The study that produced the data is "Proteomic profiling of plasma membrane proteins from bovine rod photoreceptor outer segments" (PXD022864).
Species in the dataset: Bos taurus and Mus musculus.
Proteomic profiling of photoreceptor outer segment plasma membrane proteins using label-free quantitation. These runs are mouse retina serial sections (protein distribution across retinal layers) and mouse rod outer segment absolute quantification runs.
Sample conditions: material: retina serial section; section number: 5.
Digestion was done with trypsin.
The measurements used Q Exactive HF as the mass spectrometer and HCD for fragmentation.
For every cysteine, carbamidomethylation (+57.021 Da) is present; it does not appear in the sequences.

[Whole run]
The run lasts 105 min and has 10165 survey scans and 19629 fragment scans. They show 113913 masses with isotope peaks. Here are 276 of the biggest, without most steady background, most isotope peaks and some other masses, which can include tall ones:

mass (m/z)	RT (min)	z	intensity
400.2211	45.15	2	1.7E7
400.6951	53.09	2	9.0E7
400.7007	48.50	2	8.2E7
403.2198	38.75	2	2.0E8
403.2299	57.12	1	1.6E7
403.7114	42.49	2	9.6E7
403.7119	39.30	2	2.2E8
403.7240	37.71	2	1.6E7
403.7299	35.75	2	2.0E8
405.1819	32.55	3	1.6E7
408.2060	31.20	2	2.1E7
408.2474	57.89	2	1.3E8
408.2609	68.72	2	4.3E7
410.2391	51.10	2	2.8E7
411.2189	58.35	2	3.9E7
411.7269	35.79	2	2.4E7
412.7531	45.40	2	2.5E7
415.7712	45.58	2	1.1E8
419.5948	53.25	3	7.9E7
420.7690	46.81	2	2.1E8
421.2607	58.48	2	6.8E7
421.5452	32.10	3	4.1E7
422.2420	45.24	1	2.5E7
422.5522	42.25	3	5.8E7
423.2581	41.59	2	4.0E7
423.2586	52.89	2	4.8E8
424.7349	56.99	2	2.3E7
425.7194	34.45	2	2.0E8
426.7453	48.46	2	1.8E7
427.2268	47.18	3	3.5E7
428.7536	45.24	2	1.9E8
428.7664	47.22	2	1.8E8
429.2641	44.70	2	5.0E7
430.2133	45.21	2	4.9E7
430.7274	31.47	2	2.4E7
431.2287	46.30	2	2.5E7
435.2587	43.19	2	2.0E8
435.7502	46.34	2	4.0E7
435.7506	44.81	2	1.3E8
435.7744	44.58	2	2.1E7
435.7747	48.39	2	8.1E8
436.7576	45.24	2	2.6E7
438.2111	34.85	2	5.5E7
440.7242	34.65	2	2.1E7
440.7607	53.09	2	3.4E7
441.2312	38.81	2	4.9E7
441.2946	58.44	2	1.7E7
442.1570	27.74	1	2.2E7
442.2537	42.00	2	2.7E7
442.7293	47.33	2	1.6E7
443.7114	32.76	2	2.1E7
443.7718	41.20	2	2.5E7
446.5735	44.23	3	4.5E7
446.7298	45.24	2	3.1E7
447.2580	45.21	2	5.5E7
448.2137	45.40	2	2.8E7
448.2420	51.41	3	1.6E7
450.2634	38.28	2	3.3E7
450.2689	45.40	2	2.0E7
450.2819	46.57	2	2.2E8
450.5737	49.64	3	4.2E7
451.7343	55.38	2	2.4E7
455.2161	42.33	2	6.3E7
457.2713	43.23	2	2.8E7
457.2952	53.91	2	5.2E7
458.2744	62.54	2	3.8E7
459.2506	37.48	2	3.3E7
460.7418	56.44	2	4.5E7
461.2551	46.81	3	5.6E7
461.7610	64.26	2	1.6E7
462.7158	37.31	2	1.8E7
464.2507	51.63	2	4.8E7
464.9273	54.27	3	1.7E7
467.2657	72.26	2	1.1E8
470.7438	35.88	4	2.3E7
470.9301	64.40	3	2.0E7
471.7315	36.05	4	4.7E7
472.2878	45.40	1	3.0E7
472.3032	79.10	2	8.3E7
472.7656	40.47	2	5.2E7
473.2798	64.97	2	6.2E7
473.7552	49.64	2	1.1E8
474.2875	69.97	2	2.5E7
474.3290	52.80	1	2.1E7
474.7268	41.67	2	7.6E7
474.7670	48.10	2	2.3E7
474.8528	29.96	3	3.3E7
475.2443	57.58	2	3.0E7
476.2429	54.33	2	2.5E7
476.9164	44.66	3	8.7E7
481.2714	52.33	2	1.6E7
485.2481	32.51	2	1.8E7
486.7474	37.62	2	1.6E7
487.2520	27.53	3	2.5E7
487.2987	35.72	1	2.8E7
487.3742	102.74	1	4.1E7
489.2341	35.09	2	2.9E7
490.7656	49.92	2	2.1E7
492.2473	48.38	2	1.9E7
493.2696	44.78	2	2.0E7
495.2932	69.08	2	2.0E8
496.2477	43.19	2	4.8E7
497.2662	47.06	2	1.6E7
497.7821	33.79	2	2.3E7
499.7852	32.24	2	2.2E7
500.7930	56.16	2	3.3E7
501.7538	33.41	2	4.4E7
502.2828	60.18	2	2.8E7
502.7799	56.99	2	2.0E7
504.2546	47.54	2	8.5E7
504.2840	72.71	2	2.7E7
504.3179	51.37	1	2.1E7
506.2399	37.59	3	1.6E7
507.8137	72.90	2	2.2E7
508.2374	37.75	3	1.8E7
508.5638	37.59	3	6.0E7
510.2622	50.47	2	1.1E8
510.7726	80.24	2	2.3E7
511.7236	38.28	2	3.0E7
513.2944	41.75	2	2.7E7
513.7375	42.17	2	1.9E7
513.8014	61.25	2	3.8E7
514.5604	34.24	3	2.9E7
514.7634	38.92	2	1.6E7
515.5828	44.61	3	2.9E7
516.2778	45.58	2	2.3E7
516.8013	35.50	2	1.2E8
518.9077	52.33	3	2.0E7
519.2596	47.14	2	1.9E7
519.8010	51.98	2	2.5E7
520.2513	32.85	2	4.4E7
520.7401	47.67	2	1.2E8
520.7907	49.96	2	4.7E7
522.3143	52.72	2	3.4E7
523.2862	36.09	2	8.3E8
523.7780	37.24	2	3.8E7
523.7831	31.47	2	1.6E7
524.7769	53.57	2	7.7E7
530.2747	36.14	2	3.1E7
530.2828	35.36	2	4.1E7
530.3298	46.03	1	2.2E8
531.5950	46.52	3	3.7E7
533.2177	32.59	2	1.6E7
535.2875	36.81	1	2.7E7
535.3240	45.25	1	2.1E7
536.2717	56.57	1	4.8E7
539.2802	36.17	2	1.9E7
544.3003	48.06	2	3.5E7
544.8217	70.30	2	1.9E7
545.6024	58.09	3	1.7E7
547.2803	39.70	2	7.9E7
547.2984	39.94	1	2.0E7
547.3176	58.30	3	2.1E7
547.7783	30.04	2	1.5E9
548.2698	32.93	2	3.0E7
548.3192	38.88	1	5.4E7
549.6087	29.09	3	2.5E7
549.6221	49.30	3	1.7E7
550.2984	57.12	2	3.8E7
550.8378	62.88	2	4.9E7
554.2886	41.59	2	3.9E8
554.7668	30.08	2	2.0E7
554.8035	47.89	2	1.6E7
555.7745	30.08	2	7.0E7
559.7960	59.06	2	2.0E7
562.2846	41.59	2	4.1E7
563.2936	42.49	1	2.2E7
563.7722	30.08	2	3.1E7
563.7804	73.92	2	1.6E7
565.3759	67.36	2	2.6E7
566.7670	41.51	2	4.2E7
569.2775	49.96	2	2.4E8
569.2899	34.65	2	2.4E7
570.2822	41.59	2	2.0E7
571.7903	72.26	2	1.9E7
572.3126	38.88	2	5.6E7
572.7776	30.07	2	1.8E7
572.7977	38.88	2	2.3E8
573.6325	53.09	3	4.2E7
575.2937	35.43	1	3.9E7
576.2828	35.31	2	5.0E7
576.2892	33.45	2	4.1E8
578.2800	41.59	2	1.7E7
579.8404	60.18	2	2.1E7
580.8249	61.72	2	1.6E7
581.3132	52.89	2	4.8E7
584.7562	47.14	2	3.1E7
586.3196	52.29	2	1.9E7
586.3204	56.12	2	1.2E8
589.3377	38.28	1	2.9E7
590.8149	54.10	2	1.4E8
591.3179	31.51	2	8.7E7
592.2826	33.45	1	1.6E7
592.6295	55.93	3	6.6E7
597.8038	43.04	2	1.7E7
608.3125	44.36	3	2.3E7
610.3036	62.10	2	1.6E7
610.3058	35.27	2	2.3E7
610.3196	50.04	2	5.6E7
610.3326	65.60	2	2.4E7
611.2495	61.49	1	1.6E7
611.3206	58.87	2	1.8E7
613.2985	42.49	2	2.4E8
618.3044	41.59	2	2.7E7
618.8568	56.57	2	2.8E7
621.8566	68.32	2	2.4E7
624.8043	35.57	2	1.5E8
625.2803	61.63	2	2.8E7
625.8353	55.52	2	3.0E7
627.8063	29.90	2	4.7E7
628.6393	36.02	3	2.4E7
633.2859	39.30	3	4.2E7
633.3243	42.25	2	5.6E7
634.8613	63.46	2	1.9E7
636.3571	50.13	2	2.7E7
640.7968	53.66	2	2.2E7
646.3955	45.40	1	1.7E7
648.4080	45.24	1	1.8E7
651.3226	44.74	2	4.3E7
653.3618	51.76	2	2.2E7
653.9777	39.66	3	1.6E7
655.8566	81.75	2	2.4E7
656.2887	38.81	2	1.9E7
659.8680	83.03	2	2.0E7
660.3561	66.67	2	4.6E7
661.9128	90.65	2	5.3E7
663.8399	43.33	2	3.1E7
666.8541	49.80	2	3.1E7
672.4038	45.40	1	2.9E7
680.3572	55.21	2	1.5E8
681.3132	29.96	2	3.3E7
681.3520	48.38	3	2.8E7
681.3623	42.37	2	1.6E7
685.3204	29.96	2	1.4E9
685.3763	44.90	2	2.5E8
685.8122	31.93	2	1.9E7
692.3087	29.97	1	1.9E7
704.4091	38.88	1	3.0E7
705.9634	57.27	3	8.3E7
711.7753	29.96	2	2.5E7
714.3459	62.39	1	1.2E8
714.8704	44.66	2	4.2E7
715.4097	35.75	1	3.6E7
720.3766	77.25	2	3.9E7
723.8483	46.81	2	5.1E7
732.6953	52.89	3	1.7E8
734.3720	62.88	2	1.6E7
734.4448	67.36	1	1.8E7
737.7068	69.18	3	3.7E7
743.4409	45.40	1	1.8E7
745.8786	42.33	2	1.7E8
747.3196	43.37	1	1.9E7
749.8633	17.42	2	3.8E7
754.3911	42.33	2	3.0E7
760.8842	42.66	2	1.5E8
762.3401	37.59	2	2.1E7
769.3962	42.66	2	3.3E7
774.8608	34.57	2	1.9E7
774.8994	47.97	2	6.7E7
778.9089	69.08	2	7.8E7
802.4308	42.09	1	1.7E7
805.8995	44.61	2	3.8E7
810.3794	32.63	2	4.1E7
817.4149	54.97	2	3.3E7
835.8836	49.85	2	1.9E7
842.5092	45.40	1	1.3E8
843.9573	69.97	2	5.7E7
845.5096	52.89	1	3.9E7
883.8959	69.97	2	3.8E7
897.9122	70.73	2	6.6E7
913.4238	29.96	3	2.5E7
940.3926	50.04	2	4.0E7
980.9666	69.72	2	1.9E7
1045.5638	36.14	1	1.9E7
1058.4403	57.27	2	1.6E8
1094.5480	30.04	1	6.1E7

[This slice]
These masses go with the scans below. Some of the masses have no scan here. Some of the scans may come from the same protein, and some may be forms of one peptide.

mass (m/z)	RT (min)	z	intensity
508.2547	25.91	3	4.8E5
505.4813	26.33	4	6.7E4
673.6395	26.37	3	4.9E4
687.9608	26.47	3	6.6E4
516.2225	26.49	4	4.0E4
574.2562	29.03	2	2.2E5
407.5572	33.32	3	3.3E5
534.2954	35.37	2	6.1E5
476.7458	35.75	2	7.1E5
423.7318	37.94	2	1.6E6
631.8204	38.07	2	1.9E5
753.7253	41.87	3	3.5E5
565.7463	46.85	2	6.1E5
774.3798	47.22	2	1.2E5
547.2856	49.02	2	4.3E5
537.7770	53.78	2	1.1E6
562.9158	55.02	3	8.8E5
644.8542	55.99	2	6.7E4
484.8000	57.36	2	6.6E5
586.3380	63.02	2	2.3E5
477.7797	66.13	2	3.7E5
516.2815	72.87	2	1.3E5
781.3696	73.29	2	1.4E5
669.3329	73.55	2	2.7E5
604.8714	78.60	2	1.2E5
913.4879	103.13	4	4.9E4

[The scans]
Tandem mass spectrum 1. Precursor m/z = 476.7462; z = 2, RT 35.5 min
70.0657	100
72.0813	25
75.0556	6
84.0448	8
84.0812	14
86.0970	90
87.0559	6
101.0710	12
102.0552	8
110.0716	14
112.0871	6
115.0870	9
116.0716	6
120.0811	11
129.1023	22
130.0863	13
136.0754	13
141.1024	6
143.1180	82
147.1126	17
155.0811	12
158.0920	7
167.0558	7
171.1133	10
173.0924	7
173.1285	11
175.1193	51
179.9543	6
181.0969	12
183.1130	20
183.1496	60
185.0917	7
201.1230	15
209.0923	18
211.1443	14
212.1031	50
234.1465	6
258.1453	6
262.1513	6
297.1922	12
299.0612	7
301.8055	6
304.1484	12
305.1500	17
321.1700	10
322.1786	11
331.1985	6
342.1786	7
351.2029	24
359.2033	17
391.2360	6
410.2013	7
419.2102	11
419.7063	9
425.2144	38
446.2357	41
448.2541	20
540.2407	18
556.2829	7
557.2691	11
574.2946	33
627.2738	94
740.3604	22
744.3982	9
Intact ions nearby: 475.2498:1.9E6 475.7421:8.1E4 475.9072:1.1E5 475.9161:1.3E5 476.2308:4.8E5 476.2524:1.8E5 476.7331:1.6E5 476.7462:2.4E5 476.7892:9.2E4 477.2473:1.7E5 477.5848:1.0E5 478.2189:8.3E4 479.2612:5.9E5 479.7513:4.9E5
Candidates, best first:
* (-17.03)-QPGIQSPSR	0.98
Protein: Microtubule-associated protein 1B (Map1b, P14873)
Ion assignments: 70.0657 imm. P, 84.0448 a(1)+, 86.0970 imm. L/I, 101.0710 imm. Q, 112.0871 imm. R-NH3, 158.0920 y(1)-NH3+, 175.1193 y(1)+, 181.0969 a(2)+, 209.0923 b(2)+, 262.1513 y(2)+, 342.1786 y(3)-NH3+, 359.2033 y(3)+, 446.2357 y(4)+, 556.2829 y(5)-H2O+, 557.2691 y(5)-NH3+, 574.2946 y(5)+, 744.3982 y(7)+
Apparently also in the isolation window: GGPLSDSYR, charge 2, m/z 476.23; its peaks: 212.1031 b(3)+, 425.2144 y(3)+, 540.2407 y(4)+, 627.2738 y(5)+, 740.3604 y(6)+

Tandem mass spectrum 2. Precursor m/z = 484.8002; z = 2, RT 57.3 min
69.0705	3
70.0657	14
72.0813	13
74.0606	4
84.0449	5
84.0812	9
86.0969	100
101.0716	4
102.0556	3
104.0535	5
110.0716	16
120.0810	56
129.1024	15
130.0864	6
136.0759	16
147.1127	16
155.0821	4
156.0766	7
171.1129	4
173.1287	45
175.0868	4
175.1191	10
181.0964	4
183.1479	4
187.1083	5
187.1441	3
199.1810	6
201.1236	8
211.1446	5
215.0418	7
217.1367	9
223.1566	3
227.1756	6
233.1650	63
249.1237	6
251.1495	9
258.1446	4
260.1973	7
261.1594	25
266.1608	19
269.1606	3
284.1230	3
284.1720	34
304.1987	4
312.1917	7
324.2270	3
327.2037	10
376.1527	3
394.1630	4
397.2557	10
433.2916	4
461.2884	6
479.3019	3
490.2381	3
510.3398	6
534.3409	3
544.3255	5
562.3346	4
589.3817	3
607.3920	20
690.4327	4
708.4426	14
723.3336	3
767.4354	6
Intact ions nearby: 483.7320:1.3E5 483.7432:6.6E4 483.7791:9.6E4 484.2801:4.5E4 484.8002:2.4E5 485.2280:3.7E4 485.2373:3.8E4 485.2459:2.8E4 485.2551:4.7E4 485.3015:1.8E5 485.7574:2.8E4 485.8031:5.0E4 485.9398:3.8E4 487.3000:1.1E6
Candidates, best first:
* IFTPLLHK	0.99
Protein: Glucose-6-phosphate 1-dehydrogenase X (G6pdx, Q00612) (or a close relative)
Ion assignments: 70.0657 imm. P, 74.0606 imm. T, 84.0812 imm. K-NH3, 86.0969 imm. L/I, 110.0716 imm. H, 120.0810 imm. F, 129.1024 y(1)-H2O+, 130.0864 y(1)-NH3+, 147.1127 y(1)+, 183.1479 internal-PL-CO, 199.1810 internal-LL-CO, 211.1446 internal-PL, 223.1566 internal-LH-CO, 227.1756 internal-LL, 233.1650 a(2)+, 249.1237 internal-FT, 251.1495 internal-LH, 261.1594 b(2)+, 266.1608 y(2)-H2O+, 284.1720 y(2)+, 304.1987 y(5)++, 312.1917 internal-TPL, 324.2270 internal-PLL, 397.2557 y(3)+, 461.2884 internal-PLLH, 510.3398 y(4)+, 607.3920 y(5)+, 690.4327 y(6)-H2O+, 708.4426 y(6)+

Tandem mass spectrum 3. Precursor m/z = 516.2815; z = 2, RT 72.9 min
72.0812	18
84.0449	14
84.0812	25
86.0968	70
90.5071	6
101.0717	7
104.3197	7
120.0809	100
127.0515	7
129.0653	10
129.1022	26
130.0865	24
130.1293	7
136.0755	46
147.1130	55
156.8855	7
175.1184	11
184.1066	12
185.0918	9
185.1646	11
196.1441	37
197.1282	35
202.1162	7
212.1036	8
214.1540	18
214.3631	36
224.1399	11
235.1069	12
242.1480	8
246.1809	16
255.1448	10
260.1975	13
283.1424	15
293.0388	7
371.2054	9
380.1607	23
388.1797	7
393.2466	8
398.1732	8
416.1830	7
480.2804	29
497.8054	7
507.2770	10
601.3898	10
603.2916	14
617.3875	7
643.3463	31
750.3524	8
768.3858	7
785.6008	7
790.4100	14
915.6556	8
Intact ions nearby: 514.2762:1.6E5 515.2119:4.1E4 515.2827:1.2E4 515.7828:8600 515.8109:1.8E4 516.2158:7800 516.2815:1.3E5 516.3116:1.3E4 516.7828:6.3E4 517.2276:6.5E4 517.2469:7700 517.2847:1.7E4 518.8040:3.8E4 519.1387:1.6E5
Candidates, best first:
* QLFYSFVK	0.99
Protein: N-acetylneuraminate (7)9-O-acetyltransferase (Casd1, Q7TN73)
Ion assignments: 72.0812 imm. V, 84.0449 imm. Q-NH3, 84.0812 imm. K-NH3, 86.0968 imm. L/I, 101.0717 a(1)+, 120.0809 imm. F, 129.1022 y(1)-H2O+, 130.0865 y(1)-NH3+, 136.0755 imm. Y, 147.1130 y(1)+, 214.1540 a(2)+, 224.1399 b(2)-H2O+, 235.1069 internal-SF, 242.1480 b(2)+, 246.1809 y(2)+, 371.2054 b(3)-H2O+, 380.1607 internal-FYS-H2O, 393.2466 y(3)+, 398.1732 internal-FYS, 480.2804 y(4)+, 507.2770 parent-H2O++, 643.3463 y(5)+, 768.3858 b(6)-H2O+, 790.4100 y(6)+

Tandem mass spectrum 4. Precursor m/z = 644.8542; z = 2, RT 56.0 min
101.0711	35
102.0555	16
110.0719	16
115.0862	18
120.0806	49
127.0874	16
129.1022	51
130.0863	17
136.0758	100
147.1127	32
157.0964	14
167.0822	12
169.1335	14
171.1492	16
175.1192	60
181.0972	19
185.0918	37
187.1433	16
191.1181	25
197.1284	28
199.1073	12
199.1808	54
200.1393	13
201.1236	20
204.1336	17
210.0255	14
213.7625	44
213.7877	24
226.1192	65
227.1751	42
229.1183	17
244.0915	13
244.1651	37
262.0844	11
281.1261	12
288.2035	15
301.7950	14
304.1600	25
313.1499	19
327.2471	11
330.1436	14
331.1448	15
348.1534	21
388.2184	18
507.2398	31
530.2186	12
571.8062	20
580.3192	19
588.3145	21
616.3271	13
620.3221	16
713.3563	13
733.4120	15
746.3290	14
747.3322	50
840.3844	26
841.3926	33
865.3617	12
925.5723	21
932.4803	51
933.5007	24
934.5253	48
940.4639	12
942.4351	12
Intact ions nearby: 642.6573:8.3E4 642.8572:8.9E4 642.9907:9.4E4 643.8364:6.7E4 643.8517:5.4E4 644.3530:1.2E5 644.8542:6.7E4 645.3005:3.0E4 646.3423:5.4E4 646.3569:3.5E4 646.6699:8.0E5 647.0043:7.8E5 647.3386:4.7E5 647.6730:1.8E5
Candidates, best first: unassigned

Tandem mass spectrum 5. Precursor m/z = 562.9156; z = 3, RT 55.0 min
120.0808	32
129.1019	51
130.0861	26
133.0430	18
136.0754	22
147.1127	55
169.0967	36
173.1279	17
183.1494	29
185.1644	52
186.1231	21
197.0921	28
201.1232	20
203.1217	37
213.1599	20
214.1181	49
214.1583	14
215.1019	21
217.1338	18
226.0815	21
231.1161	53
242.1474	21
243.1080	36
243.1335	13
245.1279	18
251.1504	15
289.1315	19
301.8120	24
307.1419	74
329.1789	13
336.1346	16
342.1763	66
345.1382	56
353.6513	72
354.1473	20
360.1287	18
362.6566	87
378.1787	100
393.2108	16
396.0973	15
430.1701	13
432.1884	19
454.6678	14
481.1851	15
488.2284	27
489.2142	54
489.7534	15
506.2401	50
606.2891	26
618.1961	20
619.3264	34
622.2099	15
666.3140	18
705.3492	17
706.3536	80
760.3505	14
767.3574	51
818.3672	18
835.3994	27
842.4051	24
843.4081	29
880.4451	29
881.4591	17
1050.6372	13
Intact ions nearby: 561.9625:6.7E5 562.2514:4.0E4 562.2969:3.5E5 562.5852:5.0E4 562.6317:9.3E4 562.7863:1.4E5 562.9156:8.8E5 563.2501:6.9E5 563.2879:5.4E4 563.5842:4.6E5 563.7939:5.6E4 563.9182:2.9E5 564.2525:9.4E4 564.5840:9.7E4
Candidates, best first: no reliable match

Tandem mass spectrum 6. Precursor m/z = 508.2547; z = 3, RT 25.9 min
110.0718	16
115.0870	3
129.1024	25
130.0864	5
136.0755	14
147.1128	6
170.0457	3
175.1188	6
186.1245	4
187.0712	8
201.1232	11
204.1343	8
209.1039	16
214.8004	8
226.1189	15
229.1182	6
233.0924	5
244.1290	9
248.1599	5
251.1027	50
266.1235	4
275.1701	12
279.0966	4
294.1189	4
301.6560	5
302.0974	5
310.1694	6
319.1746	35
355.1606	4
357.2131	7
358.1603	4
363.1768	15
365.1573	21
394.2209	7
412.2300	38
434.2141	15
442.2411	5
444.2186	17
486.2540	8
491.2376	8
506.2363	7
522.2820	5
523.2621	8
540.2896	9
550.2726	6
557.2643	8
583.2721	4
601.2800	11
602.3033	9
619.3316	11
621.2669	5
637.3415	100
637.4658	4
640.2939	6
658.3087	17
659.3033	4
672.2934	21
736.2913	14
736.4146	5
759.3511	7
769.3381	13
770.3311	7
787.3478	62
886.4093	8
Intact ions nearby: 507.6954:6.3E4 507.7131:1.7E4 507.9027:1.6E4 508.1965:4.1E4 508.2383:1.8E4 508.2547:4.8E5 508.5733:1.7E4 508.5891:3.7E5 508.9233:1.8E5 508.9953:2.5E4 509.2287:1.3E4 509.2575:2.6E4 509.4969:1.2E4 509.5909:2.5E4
Candidates, best first:
* KDLEDGEVPQHAGK	0.99
Protein: Bromodomain-containing protein 3 (Brd3, Q8K2F0)
Ion assignments: 110.0718 imm. H, 129.1024 y(1)-H2O+, 130.0864 y(1)-NH3+, 147.1128 y(1)+, 186.1245 y(2)-H2O+, 187.0712 internal-GE, 201.1232 internal-DL-CO, 204.1343 y(2)+, 209.1039 internal-HA, 226.1189 b(2)-H2O+, 229.1182 internal-DL, 244.1290 b(2)+, 266.1235 internal-QH, 275.1701 y(3)+, 302.0974 internal-EDG, 319.1746 y(6)++, 357.2131 b(3)+, 358.1603 internal-DLE, 363.1768 internal-PQH, 394.2209 y(4)-H2O+, 412.2300 y(4)+, 434.2141 internal-PQHA, 486.2540 b(4)+, 491.2376 internal-PQHAG, 523.2621 y(5)-NH3+, 540.2896 y(5)+, 583.2721 b(5)-H2O+, 601.2800 b(5)+, 637.3415 y(6)+, 640.2939 b(6)-H2O+, 658.3087 b(6)+, 736.4146 y(7)+, 759.3511 a(7)+, 769.3381 b(7)-H2O+, 787.3478 b(7)+, 886.4093 b(8)+

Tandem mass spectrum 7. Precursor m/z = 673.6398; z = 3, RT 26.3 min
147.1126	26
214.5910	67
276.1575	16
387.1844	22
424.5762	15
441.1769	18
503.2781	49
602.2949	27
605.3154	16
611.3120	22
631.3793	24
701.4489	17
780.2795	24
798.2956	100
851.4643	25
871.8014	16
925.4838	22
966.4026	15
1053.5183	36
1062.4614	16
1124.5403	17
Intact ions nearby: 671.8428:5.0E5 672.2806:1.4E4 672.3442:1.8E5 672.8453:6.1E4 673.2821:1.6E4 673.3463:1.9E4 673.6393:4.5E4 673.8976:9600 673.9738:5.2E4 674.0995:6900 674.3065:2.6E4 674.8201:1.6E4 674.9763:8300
Candidates, best first:
* GGDGATHSDPASDGYKVQEK	0.90
Protein: Ensconsin (Map7, O88735)
Ion assignments: 147.1126 y(1)+, 276.1575 y(2)+, 387.1844 y(3)-NH3+, 441.1769 b(6)-H2O+, 503.2781 y(4)+, 602.2949 y(11)-H2O++, 611.3120 y(11)++, 631.3793 y(5)+, 780.2795 b(9)-H2O+, 798.2956 b(9)+, 851.4643 y(7)+, 966.4026 b(11)+, 1053.5183 y(9)+, 1124.5403 y(10)+

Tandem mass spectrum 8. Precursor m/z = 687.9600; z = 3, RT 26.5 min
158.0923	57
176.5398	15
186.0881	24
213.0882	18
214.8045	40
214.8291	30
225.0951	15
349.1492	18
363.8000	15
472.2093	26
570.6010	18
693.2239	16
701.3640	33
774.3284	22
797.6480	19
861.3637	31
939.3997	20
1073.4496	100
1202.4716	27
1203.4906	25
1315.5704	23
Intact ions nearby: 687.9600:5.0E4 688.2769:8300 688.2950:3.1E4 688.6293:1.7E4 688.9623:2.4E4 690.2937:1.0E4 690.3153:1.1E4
Candidates, best first:
* NAYSSSHLEPDSSSQHCR	0.90
Protein: FERM domain-containing protein 4B (Frmd4b, Q920B0)
Ion assignments: 158.0923 a(2)+, 186.0881 b(2)+, 213.0882 internal-PD, 349.1492 b(3)+, 472.2093 y(3)+, 774.3284 y(6)+, 861.3637 y(7)+, 1073.4496 y(9)+, 1202.4716 y(10)+, 1315.5704 y(11)+

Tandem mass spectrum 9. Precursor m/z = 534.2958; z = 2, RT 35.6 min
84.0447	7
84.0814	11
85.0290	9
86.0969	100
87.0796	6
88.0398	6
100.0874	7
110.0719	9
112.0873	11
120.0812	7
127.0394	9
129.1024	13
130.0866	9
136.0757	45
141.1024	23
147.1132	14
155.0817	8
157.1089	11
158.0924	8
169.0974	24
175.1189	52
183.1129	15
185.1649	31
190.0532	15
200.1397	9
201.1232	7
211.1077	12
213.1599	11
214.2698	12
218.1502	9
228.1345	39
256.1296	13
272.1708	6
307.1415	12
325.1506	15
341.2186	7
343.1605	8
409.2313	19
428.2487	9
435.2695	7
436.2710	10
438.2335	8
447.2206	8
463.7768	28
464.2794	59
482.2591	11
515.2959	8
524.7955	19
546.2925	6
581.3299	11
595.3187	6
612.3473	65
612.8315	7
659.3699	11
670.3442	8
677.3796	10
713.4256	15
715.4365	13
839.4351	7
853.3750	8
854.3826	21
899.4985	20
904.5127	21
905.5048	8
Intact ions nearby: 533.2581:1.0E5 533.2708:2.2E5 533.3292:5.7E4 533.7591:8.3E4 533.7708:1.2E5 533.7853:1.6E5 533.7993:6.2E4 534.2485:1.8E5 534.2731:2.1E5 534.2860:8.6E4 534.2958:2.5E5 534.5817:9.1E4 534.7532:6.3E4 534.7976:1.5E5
Candidates, best first:
* PASSLPPGSVR	0.99
Protein: Ensconsin (Map7, O88735)
Ion assignments: 86.0969 imm. L/I, 112.0873 imm. R-NH3, 141.1024 a(2)+, 157.1089 y(1)-H2O+, 158.0924 y(1)-NH3+, 169.0974 b(2)+, 175.1189 y(1)+, 228.1345 a(3)+, 256.1296 b(3)+, 325.1506 b(4)-H2O+, 343.1605 b(4)+, 438.2335 b(5)-H2O+, 515.2959 y(5)+, 595.3187 y(6)-NH3+, 612.3473 y(6)+, 899.4985 y(9)+

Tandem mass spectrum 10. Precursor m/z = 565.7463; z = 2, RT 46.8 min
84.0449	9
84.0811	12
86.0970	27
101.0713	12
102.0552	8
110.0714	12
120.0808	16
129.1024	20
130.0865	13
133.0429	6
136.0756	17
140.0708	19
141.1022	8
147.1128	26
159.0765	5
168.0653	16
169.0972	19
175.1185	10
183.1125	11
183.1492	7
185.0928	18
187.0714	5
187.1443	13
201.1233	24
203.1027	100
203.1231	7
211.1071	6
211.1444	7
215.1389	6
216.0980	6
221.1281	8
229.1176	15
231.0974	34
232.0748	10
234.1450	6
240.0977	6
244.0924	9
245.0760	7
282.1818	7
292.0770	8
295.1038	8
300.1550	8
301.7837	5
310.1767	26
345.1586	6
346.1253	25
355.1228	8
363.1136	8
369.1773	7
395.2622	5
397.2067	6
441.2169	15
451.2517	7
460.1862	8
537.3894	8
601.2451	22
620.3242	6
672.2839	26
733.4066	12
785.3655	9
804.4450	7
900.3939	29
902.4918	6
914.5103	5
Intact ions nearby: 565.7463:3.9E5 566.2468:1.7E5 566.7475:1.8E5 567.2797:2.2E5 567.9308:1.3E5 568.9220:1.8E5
Candidates, best first:
* TEDLACMYK	0.99
Protein: Cullin-3 (Cul3, Q9JLV5)
Ion assignments: 84.0449 imm. E-H2O, 84.0811 imm. K-NH3, 86.0970 imm. L/I, 102.0552 imm. E, 129.1024 y(1)-H2O+, 130.0865 y(1)-NH3+, 133.0429 imm. C(cam), 136.0756 imm. Y, 147.1128 y(1)+, 201.1233 internal-DL-CO, 203.1027 a(2)+, 229.1176 internal-DL, 231.0974 b(2)+, 232.0748 internal-AC, 245.0760 internal-ED, 292.0770 internal-CM, 300.1550 internal-DLA, 310.1767 y(2)+, 345.1586 internal-LAC, 346.1253 b(3)+, 363.1136 internal-ACM, 441.2169 y(3)+, 460.1862 internal-DLAC, 601.2451 y(4)+, 672.2839 y(5)+, 785.3655 y(6)+, 900.3939 y(7)+

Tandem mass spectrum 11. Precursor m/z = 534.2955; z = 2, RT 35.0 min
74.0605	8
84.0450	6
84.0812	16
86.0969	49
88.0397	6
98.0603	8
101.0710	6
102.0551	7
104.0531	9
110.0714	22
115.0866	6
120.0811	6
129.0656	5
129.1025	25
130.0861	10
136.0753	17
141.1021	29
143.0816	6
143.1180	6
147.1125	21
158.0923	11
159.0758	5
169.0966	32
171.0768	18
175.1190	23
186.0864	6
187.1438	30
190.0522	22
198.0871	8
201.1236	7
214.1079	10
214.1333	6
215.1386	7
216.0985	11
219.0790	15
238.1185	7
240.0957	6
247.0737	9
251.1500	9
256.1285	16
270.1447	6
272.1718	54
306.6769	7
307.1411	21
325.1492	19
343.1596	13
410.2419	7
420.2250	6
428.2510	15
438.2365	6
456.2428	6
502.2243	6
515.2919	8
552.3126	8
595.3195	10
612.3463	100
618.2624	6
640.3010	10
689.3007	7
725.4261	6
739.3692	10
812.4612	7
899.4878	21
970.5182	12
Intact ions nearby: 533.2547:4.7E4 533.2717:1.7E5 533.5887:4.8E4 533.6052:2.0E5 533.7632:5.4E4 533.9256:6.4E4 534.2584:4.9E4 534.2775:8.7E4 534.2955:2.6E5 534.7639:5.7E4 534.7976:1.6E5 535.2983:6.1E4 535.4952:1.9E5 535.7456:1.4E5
Same precursor as scan 9. The peaks in common include scan 9's b(2)+, b(3)+, b(4)+, y(1)+, y(5)+, y(6)+ and y(9)+.
Candidates, best first:
* PASSLPPGSVR	0.99
Protein: Ensconsin (Map7, O88735)
Ion assignments: 86.0969 imm. L/I, 141.1021 a(2)+, 158.0923 y(1)-NH3+, 159.0758 internal-AS, 169.0966 b(2)+, 175.1190 y(1)+, 201.1236 internal-SL, 238.1185 b(3)-H2O+, 256.1285 b(3)+, 306.6769 y(6)++, 325.1492 b(4)-H2O+, 343.1596 b(4)+, 428.2510 a(5)+, 438.2365 b(5)-H2O+, 456.2428 b(5)+, 515.2919 y(5)+, 595.3195 y(6)-NH3+, 612.3463 y(6)+, 725.4261 y(7)+, 812.4612 y(8)+, 899.4878 y(9)+, 970.5182 y(10)+

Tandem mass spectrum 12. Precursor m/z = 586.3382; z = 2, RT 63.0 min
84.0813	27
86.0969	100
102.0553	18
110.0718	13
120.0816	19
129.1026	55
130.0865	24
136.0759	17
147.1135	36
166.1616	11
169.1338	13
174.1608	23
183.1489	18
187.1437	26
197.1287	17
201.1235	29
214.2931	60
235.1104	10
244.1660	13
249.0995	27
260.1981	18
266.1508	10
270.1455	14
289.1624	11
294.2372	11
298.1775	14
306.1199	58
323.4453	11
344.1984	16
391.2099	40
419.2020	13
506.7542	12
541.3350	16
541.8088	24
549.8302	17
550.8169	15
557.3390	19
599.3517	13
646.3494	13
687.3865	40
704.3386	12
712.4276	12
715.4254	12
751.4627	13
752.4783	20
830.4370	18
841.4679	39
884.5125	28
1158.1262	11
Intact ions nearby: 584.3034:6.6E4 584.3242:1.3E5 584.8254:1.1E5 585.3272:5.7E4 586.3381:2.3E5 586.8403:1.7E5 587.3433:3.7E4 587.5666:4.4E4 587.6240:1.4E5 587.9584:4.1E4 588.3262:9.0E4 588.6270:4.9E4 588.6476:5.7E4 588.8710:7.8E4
Candidates, best first: no reliable match

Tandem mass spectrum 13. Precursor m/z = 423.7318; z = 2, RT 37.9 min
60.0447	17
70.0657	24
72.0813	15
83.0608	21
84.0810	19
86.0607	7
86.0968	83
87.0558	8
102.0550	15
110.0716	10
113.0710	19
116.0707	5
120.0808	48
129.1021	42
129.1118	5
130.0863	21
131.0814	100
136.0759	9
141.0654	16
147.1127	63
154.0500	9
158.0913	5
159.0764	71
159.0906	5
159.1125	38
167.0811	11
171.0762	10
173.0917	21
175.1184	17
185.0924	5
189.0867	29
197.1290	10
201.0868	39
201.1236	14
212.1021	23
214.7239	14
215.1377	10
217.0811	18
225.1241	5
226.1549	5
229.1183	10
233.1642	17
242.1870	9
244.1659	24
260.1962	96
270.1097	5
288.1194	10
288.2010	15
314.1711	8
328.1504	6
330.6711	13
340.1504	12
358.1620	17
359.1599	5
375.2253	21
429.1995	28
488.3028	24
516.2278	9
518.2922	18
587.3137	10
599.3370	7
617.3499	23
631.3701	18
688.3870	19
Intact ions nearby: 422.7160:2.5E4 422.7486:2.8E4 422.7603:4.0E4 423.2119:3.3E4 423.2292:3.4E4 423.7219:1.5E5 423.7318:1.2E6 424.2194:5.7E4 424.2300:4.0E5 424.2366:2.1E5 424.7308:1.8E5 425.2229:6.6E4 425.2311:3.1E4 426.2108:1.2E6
Candidates, best first:
* ASAELDIK	0.99
Protein: Microtubule-associated protein 1B (Map1b, P14873)
Ion assignments: 60.0447 imm. S, 84.0810 imm. K-NH3, 86.0968 imm. L/I, 102.0550 imm. E, 129.1021 y(1)-H2O+, 130.0863 y(1)-NH3+, 131.0814 a(2)+, 141.0654 b(2)-H2O+, 147.1127 y(1)+, 159.0764 b(2)+, 173.0917 internal-AE-CO, 201.0868 internal-AE, 201.1236 internal-LD-CO, 212.1021 b(3)-H2O+, 229.1183 internal-LD, 242.1870 y(2)-H2O+, 260.1962 y(2)+, 270.1097 internal-SAE-H2O, 288.1194 internal-SAE, 314.1711 internal-AEL, 340.1504 internal-ELD-H2O, 358.1620 internal-ELD, 359.1599 b(4)+, 375.2253 y(3)+, 429.1995 internal-AELD, 488.3028 y(4)+, 599.3370 y(5)-H2O+, 617.3499 y(5)+, 688.3870 y(6)+

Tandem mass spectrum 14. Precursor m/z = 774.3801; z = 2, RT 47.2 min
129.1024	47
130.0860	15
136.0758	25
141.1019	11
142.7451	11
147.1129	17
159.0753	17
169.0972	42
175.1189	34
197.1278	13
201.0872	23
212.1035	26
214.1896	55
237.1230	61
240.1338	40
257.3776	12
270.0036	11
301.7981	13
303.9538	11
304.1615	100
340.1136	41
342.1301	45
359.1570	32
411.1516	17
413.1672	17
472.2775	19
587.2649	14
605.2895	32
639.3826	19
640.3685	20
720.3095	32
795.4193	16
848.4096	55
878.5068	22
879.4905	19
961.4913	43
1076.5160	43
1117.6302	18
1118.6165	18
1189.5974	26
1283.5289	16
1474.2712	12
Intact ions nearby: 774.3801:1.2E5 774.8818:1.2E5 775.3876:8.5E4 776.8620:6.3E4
Compared with scan 13, this peptide measures about 701.30 Da heavier. The peaks in common include that scan's b(2)+ and b(4)+. Shifted by that mass: that scan's y(1)+ to 848.4096 (y(7)+ here), y(2)+ to 961.4913 (y(8)+ here), y(3)+ to 1076.5160 (y(9)+ here), y(4)+ to 1189.5974 (y(10)+ here).
Candidates, best first:
* ASAELDIKDVSDER	0.99
Protein: Microtubule-associated protein 1B (Map1b, P14873)
Ion assignments: 159.0753 b(2)+, 175.1189 y(1)+, 212.1035 b(3)-H2O+, 304.1615 y(2)+, 359.1570 b(4)+, 587.2649 b(6)+, 605.2895 y(5)+, 720.3095 y(6)+, 848.4096 y(7)+, 961.4913 y(8)+, 1076.5160 y(9)+, 1189.5974 y(10)+

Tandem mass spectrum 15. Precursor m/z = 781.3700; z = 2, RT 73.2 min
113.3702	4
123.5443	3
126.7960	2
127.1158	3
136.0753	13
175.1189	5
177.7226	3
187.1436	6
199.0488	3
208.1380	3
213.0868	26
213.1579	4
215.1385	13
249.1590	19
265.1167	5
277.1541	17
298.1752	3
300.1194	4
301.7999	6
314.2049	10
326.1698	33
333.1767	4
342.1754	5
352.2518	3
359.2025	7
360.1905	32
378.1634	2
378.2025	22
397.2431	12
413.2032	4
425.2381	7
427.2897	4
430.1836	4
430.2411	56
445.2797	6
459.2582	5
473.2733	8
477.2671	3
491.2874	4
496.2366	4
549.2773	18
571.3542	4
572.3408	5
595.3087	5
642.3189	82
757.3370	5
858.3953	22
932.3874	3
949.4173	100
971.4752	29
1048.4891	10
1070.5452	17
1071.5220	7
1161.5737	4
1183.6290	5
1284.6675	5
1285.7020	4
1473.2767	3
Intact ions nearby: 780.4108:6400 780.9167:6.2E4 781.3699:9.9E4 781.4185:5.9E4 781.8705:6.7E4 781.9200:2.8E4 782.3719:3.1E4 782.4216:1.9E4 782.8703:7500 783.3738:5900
Candidates, best first:
* TSPDLVPMGDWTSR	0.90
Protein: AP-2 complex subunit alpha-2 (Ap2a2, P17427)
Ion assignments: 175.1189 y(1)+, 300.1194 internal-SPD, 326.1698 internal-PDL, 413.2032 internal-SPDL, 425.2381 internal-PDLV, 496.2366 b(5)-H2O+, 549.2773 y(4)+, 595.3087 b(6)-H2O+, 932.3874 y(8)-NH3+, 949.4173 y(8)+, 1048.4891 y(9)+, 1161.5737 y(10)+
Apparently also in the isolation window: LYTLVLTDPDAPSR, charge 2, m/z 780.92; its peaks: 277.1541 b(2)+, 359.2025 y(3)+, 378.2025 b(3)+, 430.2411 y(4)+, 491.2874 b(4)+, 642.3189 y(6)+, 858.3953 y(8)+, 971.4752 y(9)+, 1070.5452 y(10)+, 1183.6290 y(11)+

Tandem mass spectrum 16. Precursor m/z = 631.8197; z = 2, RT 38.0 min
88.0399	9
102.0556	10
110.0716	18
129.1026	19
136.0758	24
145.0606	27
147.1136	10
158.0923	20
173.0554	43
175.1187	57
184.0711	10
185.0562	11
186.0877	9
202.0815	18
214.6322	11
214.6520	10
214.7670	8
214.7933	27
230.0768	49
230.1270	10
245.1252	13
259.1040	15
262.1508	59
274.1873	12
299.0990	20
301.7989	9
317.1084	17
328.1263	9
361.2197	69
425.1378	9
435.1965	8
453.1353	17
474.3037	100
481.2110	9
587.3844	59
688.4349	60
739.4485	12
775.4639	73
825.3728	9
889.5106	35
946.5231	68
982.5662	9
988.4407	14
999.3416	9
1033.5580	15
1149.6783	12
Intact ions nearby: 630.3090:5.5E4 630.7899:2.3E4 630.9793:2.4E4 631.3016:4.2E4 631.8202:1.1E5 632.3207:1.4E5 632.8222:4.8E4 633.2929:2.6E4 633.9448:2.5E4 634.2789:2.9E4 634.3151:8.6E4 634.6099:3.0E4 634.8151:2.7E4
Candidates, best first:
* DGGSGNSTIIVSR	0.99
Protein: E3 ubiquitin-protein ligase HUWE1 (Huwe1, Q7TMY8)
Ion assignments: 88.0399 a(1)+, 145.0606 a(2)+, 158.0923 y(1)-NH3+, 173.0554 b(2)+, 175.1187 y(1)+, 202.0815 a(3)+, 230.0768 b(3)+, 245.1252 y(2)-NH3+, 259.1040 internal-SGN, 262.1508 y(2)+, 299.0990 b(4)-H2O+, 317.1084 b(4)+, 361.2197 y(3)+, 474.3037 y(4)+, 587.3844 y(5)+, 688.4349 y(6)+, 775.4639 y(7)+, 889.5106 y(8)+, 946.5231 y(9)+, 1033.5580 y(10)+

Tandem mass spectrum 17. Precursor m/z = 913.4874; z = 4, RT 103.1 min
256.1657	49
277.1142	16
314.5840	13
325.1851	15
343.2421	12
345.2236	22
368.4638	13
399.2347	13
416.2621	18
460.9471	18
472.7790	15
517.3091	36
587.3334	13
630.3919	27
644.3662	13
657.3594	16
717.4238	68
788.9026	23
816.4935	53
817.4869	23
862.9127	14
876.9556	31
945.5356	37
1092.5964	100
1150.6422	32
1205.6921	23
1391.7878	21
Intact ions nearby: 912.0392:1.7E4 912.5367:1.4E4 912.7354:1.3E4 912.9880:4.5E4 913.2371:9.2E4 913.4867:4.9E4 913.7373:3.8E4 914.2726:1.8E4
Candidates, best first:
* AALLNYYSSLM(+15.99)NSMGVVTLLVWLFEVSITAGLR at M+3	0.45
* AALLNYYSSLMNSM(+15.99)GVVTLLVWLFEVSITAGLR at M+3	0.40
The doubt is over which residue is modified.
Protein: Peripherin-2 (Prph2, P15499)
Ion assignments for the first candidate: 256.1657 b(3)+, 345.2236 y(3)+, 399.2347 y(4)-NH3+, 416.2621 y(4)+, 517.3091 y(5)+, 630.3919 y(6)+, 717.4238 y(7)+, 816.4935 y(8)+, 945.5356 y(9)+, 1092.5964 y(10)+, 1205.6921 y(11)+

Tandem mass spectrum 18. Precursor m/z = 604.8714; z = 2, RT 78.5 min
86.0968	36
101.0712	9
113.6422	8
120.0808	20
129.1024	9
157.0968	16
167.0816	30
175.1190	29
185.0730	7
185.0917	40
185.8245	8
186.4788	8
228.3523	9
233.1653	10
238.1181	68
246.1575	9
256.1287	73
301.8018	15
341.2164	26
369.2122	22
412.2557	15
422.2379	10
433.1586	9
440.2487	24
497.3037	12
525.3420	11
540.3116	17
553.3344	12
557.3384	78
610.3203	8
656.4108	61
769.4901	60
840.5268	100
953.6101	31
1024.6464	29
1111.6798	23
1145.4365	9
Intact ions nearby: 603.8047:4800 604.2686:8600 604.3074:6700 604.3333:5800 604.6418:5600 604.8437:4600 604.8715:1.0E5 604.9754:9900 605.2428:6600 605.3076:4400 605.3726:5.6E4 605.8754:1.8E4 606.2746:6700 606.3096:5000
Candidates, best first:
* PSALALVPLTAR	0.99
Protein: Coiled-coil domain-containing protein 177 (Ccdc177, Q3UHB8)
Ion assignments: 86.0968 imm. L/I, 157.0968 a(2)+, 167.0816 b(2)-H2O+, 175.1190 y(1)+, 185.0917 b(2)+, 238.1181 b(3)-H2O+, 246.1575 y(2)+, 256.1287 b(3)+, 341.2164 a(4)+, 369.2122 b(4)+, 412.2557 y(8)-NH3++, 422.2379 b(5)-H2O+, 440.2487 b(5)+, 525.3420 a(6)+, 540.3116 y(5)-NH3+, 553.3344 b(6)+, 557.3384 y(5)+, 656.4108 y(6)+, 769.4901 y(7)+, 840.5268 y(8)+, 953.6101 y(9)+, 1024.6464 y(10)+, 1111.6798 y(11)+

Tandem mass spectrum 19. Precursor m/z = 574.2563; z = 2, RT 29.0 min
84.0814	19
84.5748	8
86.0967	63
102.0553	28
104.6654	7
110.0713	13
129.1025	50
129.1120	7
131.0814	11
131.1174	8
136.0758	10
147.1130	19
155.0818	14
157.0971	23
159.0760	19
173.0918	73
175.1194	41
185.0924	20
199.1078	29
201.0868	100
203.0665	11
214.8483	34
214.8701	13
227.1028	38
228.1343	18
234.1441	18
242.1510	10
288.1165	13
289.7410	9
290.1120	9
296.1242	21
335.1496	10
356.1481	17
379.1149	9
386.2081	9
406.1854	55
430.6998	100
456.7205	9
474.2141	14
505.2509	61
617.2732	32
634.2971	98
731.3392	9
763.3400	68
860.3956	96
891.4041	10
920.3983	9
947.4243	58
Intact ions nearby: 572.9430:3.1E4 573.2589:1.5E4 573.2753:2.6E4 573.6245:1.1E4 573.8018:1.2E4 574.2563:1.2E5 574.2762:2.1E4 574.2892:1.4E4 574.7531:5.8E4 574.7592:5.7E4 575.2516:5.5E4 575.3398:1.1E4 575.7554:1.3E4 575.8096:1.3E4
Candidates, best first:
* AESPEEVACR	0.99
Protein: E3 ubiquitin-protein ligase HUWE1 (Huwe1, Q7TMY8)
Ion assignments: 102.0553 imm. E, 129.1120 imm. R, 157.0971 internal-SP-CO, 173.0918 a(2)+, 175.1194 y(1)+, 185.0924 internal-SP, 199.1078 internal-PE-CO, 201.0868 b(2)+, 227.1028 internal-PE, 288.1165 b(3)+, 335.1496 y(2)+, 406.1854 y(3)+, 430.6998 y(7)++, 474.2141 y(8)++, 505.2509 y(4)+, 617.2732 y(5)-NH3+, 634.2971 y(5)+, 763.3400 y(6)+, 860.3956 y(7)+, 947.4243 y(8)+

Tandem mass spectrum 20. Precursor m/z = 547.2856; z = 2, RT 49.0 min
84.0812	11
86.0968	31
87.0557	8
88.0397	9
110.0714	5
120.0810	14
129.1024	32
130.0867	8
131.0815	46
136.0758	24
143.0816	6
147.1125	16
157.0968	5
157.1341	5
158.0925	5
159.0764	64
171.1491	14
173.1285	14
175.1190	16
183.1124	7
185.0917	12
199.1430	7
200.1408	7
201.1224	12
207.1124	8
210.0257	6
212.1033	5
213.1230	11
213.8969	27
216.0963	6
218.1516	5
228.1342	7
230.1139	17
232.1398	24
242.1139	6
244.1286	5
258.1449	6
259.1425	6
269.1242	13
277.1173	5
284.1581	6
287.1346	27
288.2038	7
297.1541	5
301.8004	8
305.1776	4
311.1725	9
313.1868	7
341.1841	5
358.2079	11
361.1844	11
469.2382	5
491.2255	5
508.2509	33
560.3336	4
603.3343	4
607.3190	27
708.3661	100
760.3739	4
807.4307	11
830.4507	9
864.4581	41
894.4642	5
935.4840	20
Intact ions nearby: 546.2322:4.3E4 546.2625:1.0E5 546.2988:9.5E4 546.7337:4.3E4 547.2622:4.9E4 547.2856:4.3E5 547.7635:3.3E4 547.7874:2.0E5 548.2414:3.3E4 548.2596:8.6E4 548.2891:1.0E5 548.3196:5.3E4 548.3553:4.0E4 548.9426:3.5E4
Candidates, best first:
* SAAGVTVFEGR	0.99
Protein: Kelch-like protein 18 (Klhl18, E9Q4F2)
Ion assignments: 120.0810 imm. F, 129.1024 internal-GV-CO, 131.0815 a(2)+, 143.0816 internal-AA, 157.0968 internal-GV, 158.0925 y(1)-NH3+, 159.0764 b(2)+, 173.1285 internal-VT-CO, 175.1190 y(1)+, 183.1124 internal-VT-H2O, 201.1224 internal-VT, 212.1033 b(3)-H2O+, 228.1342 internal-AGV, 230.1139 b(3)+, 232.1398 y(2)+, 258.1449 internal-GVT, 269.1242 b(4)-H2O+, 277.1173 internal-FE, 287.1346 b(4)+, 361.1844 y(3)+, 469.2382 b(6)-H2O+, 491.2255 y(4)-NH3+, 508.2509 y(4)+, 607.3190 y(5)+, 708.3661 y(6)+, 807.4307 y(7)+, 864.4581 y(8)+, 935.4840 y(9)+

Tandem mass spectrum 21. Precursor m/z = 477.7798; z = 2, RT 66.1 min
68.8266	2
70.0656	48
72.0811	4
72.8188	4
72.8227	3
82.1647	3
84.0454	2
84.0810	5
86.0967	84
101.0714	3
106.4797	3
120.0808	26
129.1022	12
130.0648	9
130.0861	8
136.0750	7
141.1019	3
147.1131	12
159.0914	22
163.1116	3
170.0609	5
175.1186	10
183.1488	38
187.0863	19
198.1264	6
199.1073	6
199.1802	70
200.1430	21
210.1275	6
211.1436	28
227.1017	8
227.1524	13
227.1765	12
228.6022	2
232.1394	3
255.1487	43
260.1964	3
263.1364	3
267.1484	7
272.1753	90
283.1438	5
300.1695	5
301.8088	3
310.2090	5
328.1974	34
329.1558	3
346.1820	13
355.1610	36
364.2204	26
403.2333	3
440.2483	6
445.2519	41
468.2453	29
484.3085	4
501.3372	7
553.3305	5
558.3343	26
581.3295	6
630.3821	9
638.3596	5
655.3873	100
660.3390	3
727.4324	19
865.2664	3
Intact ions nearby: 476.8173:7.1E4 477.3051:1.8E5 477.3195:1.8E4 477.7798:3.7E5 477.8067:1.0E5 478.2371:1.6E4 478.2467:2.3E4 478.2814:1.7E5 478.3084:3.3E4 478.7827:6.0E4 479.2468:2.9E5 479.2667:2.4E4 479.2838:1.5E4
Candidates, best first:
* WIPLVNGR	0.99
Protein: Mitochondrial Rho GTPase 2 (Rhot2, Q8JZN7)
Ion assignments: 70.0656 imm. P, 72.0811 imm. V, 86.0967 imm. L/I, 159.0914 imm. W, 175.1186 y(1)+, 183.1488 internal-IP-CO, 211.1436 internal-IP, 232.1394 y(2)+, 272.1753 a(2)+, 300.1695 b(2)+, 310.2090 internal-PLV, 328.1974 y(6)++, 329.1558 y(3)-NH3+, 346.1820 y(3)+, 445.2519 y(4)+, 558.3343 y(5)+, 638.3596 y(6)-NH3+, 655.3873 y(6)+

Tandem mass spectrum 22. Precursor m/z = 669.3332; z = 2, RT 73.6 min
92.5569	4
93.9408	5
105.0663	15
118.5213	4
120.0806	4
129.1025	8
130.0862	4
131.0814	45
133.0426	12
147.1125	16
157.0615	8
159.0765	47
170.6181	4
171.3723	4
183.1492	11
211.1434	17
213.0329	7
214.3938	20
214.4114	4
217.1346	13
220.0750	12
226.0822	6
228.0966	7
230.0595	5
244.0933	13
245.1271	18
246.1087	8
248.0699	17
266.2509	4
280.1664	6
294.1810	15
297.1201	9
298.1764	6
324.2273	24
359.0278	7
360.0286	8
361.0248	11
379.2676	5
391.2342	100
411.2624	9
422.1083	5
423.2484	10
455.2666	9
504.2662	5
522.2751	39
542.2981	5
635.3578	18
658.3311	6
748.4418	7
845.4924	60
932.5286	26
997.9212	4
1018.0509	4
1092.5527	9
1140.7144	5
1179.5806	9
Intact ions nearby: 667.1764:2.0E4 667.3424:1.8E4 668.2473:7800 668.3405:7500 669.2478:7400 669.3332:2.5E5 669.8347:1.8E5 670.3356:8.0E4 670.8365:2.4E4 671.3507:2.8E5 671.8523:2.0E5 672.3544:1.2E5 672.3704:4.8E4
Candidates, best first:
* SASCSPIIMPFK	0.99
Protein: a variant or close relative of Ensconsin (Map7, O88735)
Ion assignments: 120.0806 imm. F, 129.1025 y(1)-H2O+, 130.0862 y(1)-NH3+, 131.0814 a(2)+, 133.0426 imm. C(cam), 147.1125 y(1)+, 159.0765 b(2)+, 183.1492 internal-PI-CO, 211.1434 internal-PI, 217.1346 internal-PF-CO, 220.0750 internal-SC-CO, 228.0966 b(3)-H2O+, 230.0595 internal-SC-H2O, 245.1271 internal-PF, 246.1087 b(3)+, 248.0699 internal-SC, 280.1664 internal-SPI-H2O, 294.1810 y(2)+, 298.1764 internal-SPI, 324.2273 internal-PII, 391.2342 y(3)+, 411.2624 internal-SPII, 423.2484 y(7)++, 455.2666 internal-PIIM, 504.2662 y(4)-H2O+, 522.2751 y(4)+, 635.3578 y(5)+, 748.4418 y(6)+, 845.4924 y(7)+, 932.5286 y(8)+, 1092.5527 y(9)+, 1179.5806 y(10)+

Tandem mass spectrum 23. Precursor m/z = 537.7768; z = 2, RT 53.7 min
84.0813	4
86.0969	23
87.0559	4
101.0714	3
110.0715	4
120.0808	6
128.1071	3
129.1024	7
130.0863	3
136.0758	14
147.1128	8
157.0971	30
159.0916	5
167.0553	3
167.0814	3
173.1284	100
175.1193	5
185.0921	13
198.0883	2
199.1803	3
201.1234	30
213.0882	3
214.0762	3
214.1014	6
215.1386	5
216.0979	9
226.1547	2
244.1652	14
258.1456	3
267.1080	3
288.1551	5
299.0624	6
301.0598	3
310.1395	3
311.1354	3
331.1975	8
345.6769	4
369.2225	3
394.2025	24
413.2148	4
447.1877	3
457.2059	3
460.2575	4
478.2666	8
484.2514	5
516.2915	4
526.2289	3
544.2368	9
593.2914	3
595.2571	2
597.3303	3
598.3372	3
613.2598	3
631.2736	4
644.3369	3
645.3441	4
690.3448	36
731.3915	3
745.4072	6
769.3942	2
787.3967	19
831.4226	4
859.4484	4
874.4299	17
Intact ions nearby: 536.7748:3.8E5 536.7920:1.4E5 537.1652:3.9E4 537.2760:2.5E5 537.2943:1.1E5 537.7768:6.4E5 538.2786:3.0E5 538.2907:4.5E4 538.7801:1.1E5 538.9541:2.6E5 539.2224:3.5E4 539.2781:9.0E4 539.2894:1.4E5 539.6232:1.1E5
Candidates, best first:
* SISPPDFSPK	0.99
Protein: Microtubule-associated protein 1B (Map1b, P14873)
Ion assignments: 84.0813 imm. K-NH3, 86.0969 imm. L/I, 120.0808 imm. F, 129.1024 y(1)-H2O+, 130.0863 y(1)-NH3+, 147.1128 y(1)+, 157.0971 internal-SP-CO, 167.0814 internal-SP-H2O, 173.1284 a(2)+, 185.0921 internal-SP, 201.1234 b(2)+, 213.0882 internal-PD, 226.1547 y(2)-H2O+, 244.1652 y(2)+, 288.1551 b(3)+, 310.1395 internal-PPD, 331.1975 y(3)+, 345.6769 y(6)++, 394.2025 y(7)++, 447.1877 internal-PDFS, 457.2059 internal-PPDF, 460.2575 y(4)-H2O+, 478.2666 y(4)+, 544.2368 internal-PPDFS, 593.2914 y(5)+, 690.3448 y(6)+, 769.3942 y(7)-H2O+, 787.3967 y(7)+, 874.4299 y(8)+

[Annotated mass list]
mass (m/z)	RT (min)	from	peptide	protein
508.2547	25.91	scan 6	KDLEDGEVPQHAGK	Brd3
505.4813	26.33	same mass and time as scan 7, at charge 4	GGDGATHSDPASDGYKVQEK	Map7
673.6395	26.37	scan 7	GGDGATHSDPASDGYKVQEK	Map7
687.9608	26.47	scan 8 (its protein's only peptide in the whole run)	NAYSSSHLEPDSSSQHCR	Frmd4b (rests on one peptide)
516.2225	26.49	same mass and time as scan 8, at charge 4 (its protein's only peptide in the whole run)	NAYSSSHLEPDSSSQHCR	Frmd4b (rests on one peptide)
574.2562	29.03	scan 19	AESPEEVACR	Huwe1
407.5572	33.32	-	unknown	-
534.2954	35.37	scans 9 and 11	PASSLPPGSVR	Map7
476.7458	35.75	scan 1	(-17.03)-QPGIQSPSR	Map1b
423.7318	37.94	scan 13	ASAELDIK	Map1b
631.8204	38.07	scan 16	DGGSGNSTIIVSR	Huwe1
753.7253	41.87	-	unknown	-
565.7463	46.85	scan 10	TEDLACMYK	Cul3
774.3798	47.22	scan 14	ASAELDIKDVSDER	Map1b
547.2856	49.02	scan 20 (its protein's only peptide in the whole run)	SAAGVTVFEGR	Klhl18 (rests on one peptide)
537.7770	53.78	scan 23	SISPPDFSPK	Map1b
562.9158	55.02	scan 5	unknown	-
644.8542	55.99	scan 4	unknown	-
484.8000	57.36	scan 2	IFTPLLHK	G6pdx (or a close relative)
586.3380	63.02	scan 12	unknown	-
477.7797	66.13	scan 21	WIPLVNGR	Rhot2
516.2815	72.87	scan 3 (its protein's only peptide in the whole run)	QLFYSFVK	Casd1 (rests on one peptide)
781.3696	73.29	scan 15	TSPDLVPMGDWTSR	Ap2a2
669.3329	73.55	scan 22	SASCSPIIMPFK	a variant or close relative of Map7
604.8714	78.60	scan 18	PSALALVPLTAR	Ccdc177
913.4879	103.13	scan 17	AALLNYYSSLM(+15.99)NSMGVVTLLVWLFEVSITAGLR at M+3 (site uncertain)	Prph2

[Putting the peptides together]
- Scans 1, 13, 14 and 23: 4 peptides of Microtubule-associated protein 1B (Map1b, P14873). These scans cover residues 1068-1076, 1232-1245 and 1614-1623 of its 2464 residues.
- Scans 7, 9, 11 and 22: 3 peptides of Ensconsin (Map7, O88735) or of its close relatives.
- Scans 16 and 19: 2 peptides of E3 ubiquitin-protein ligase HUWE1 (Huwe1, Q7TMY8). These scans cover residues 1393-1402 and 2359-2371 of its 4377 residues.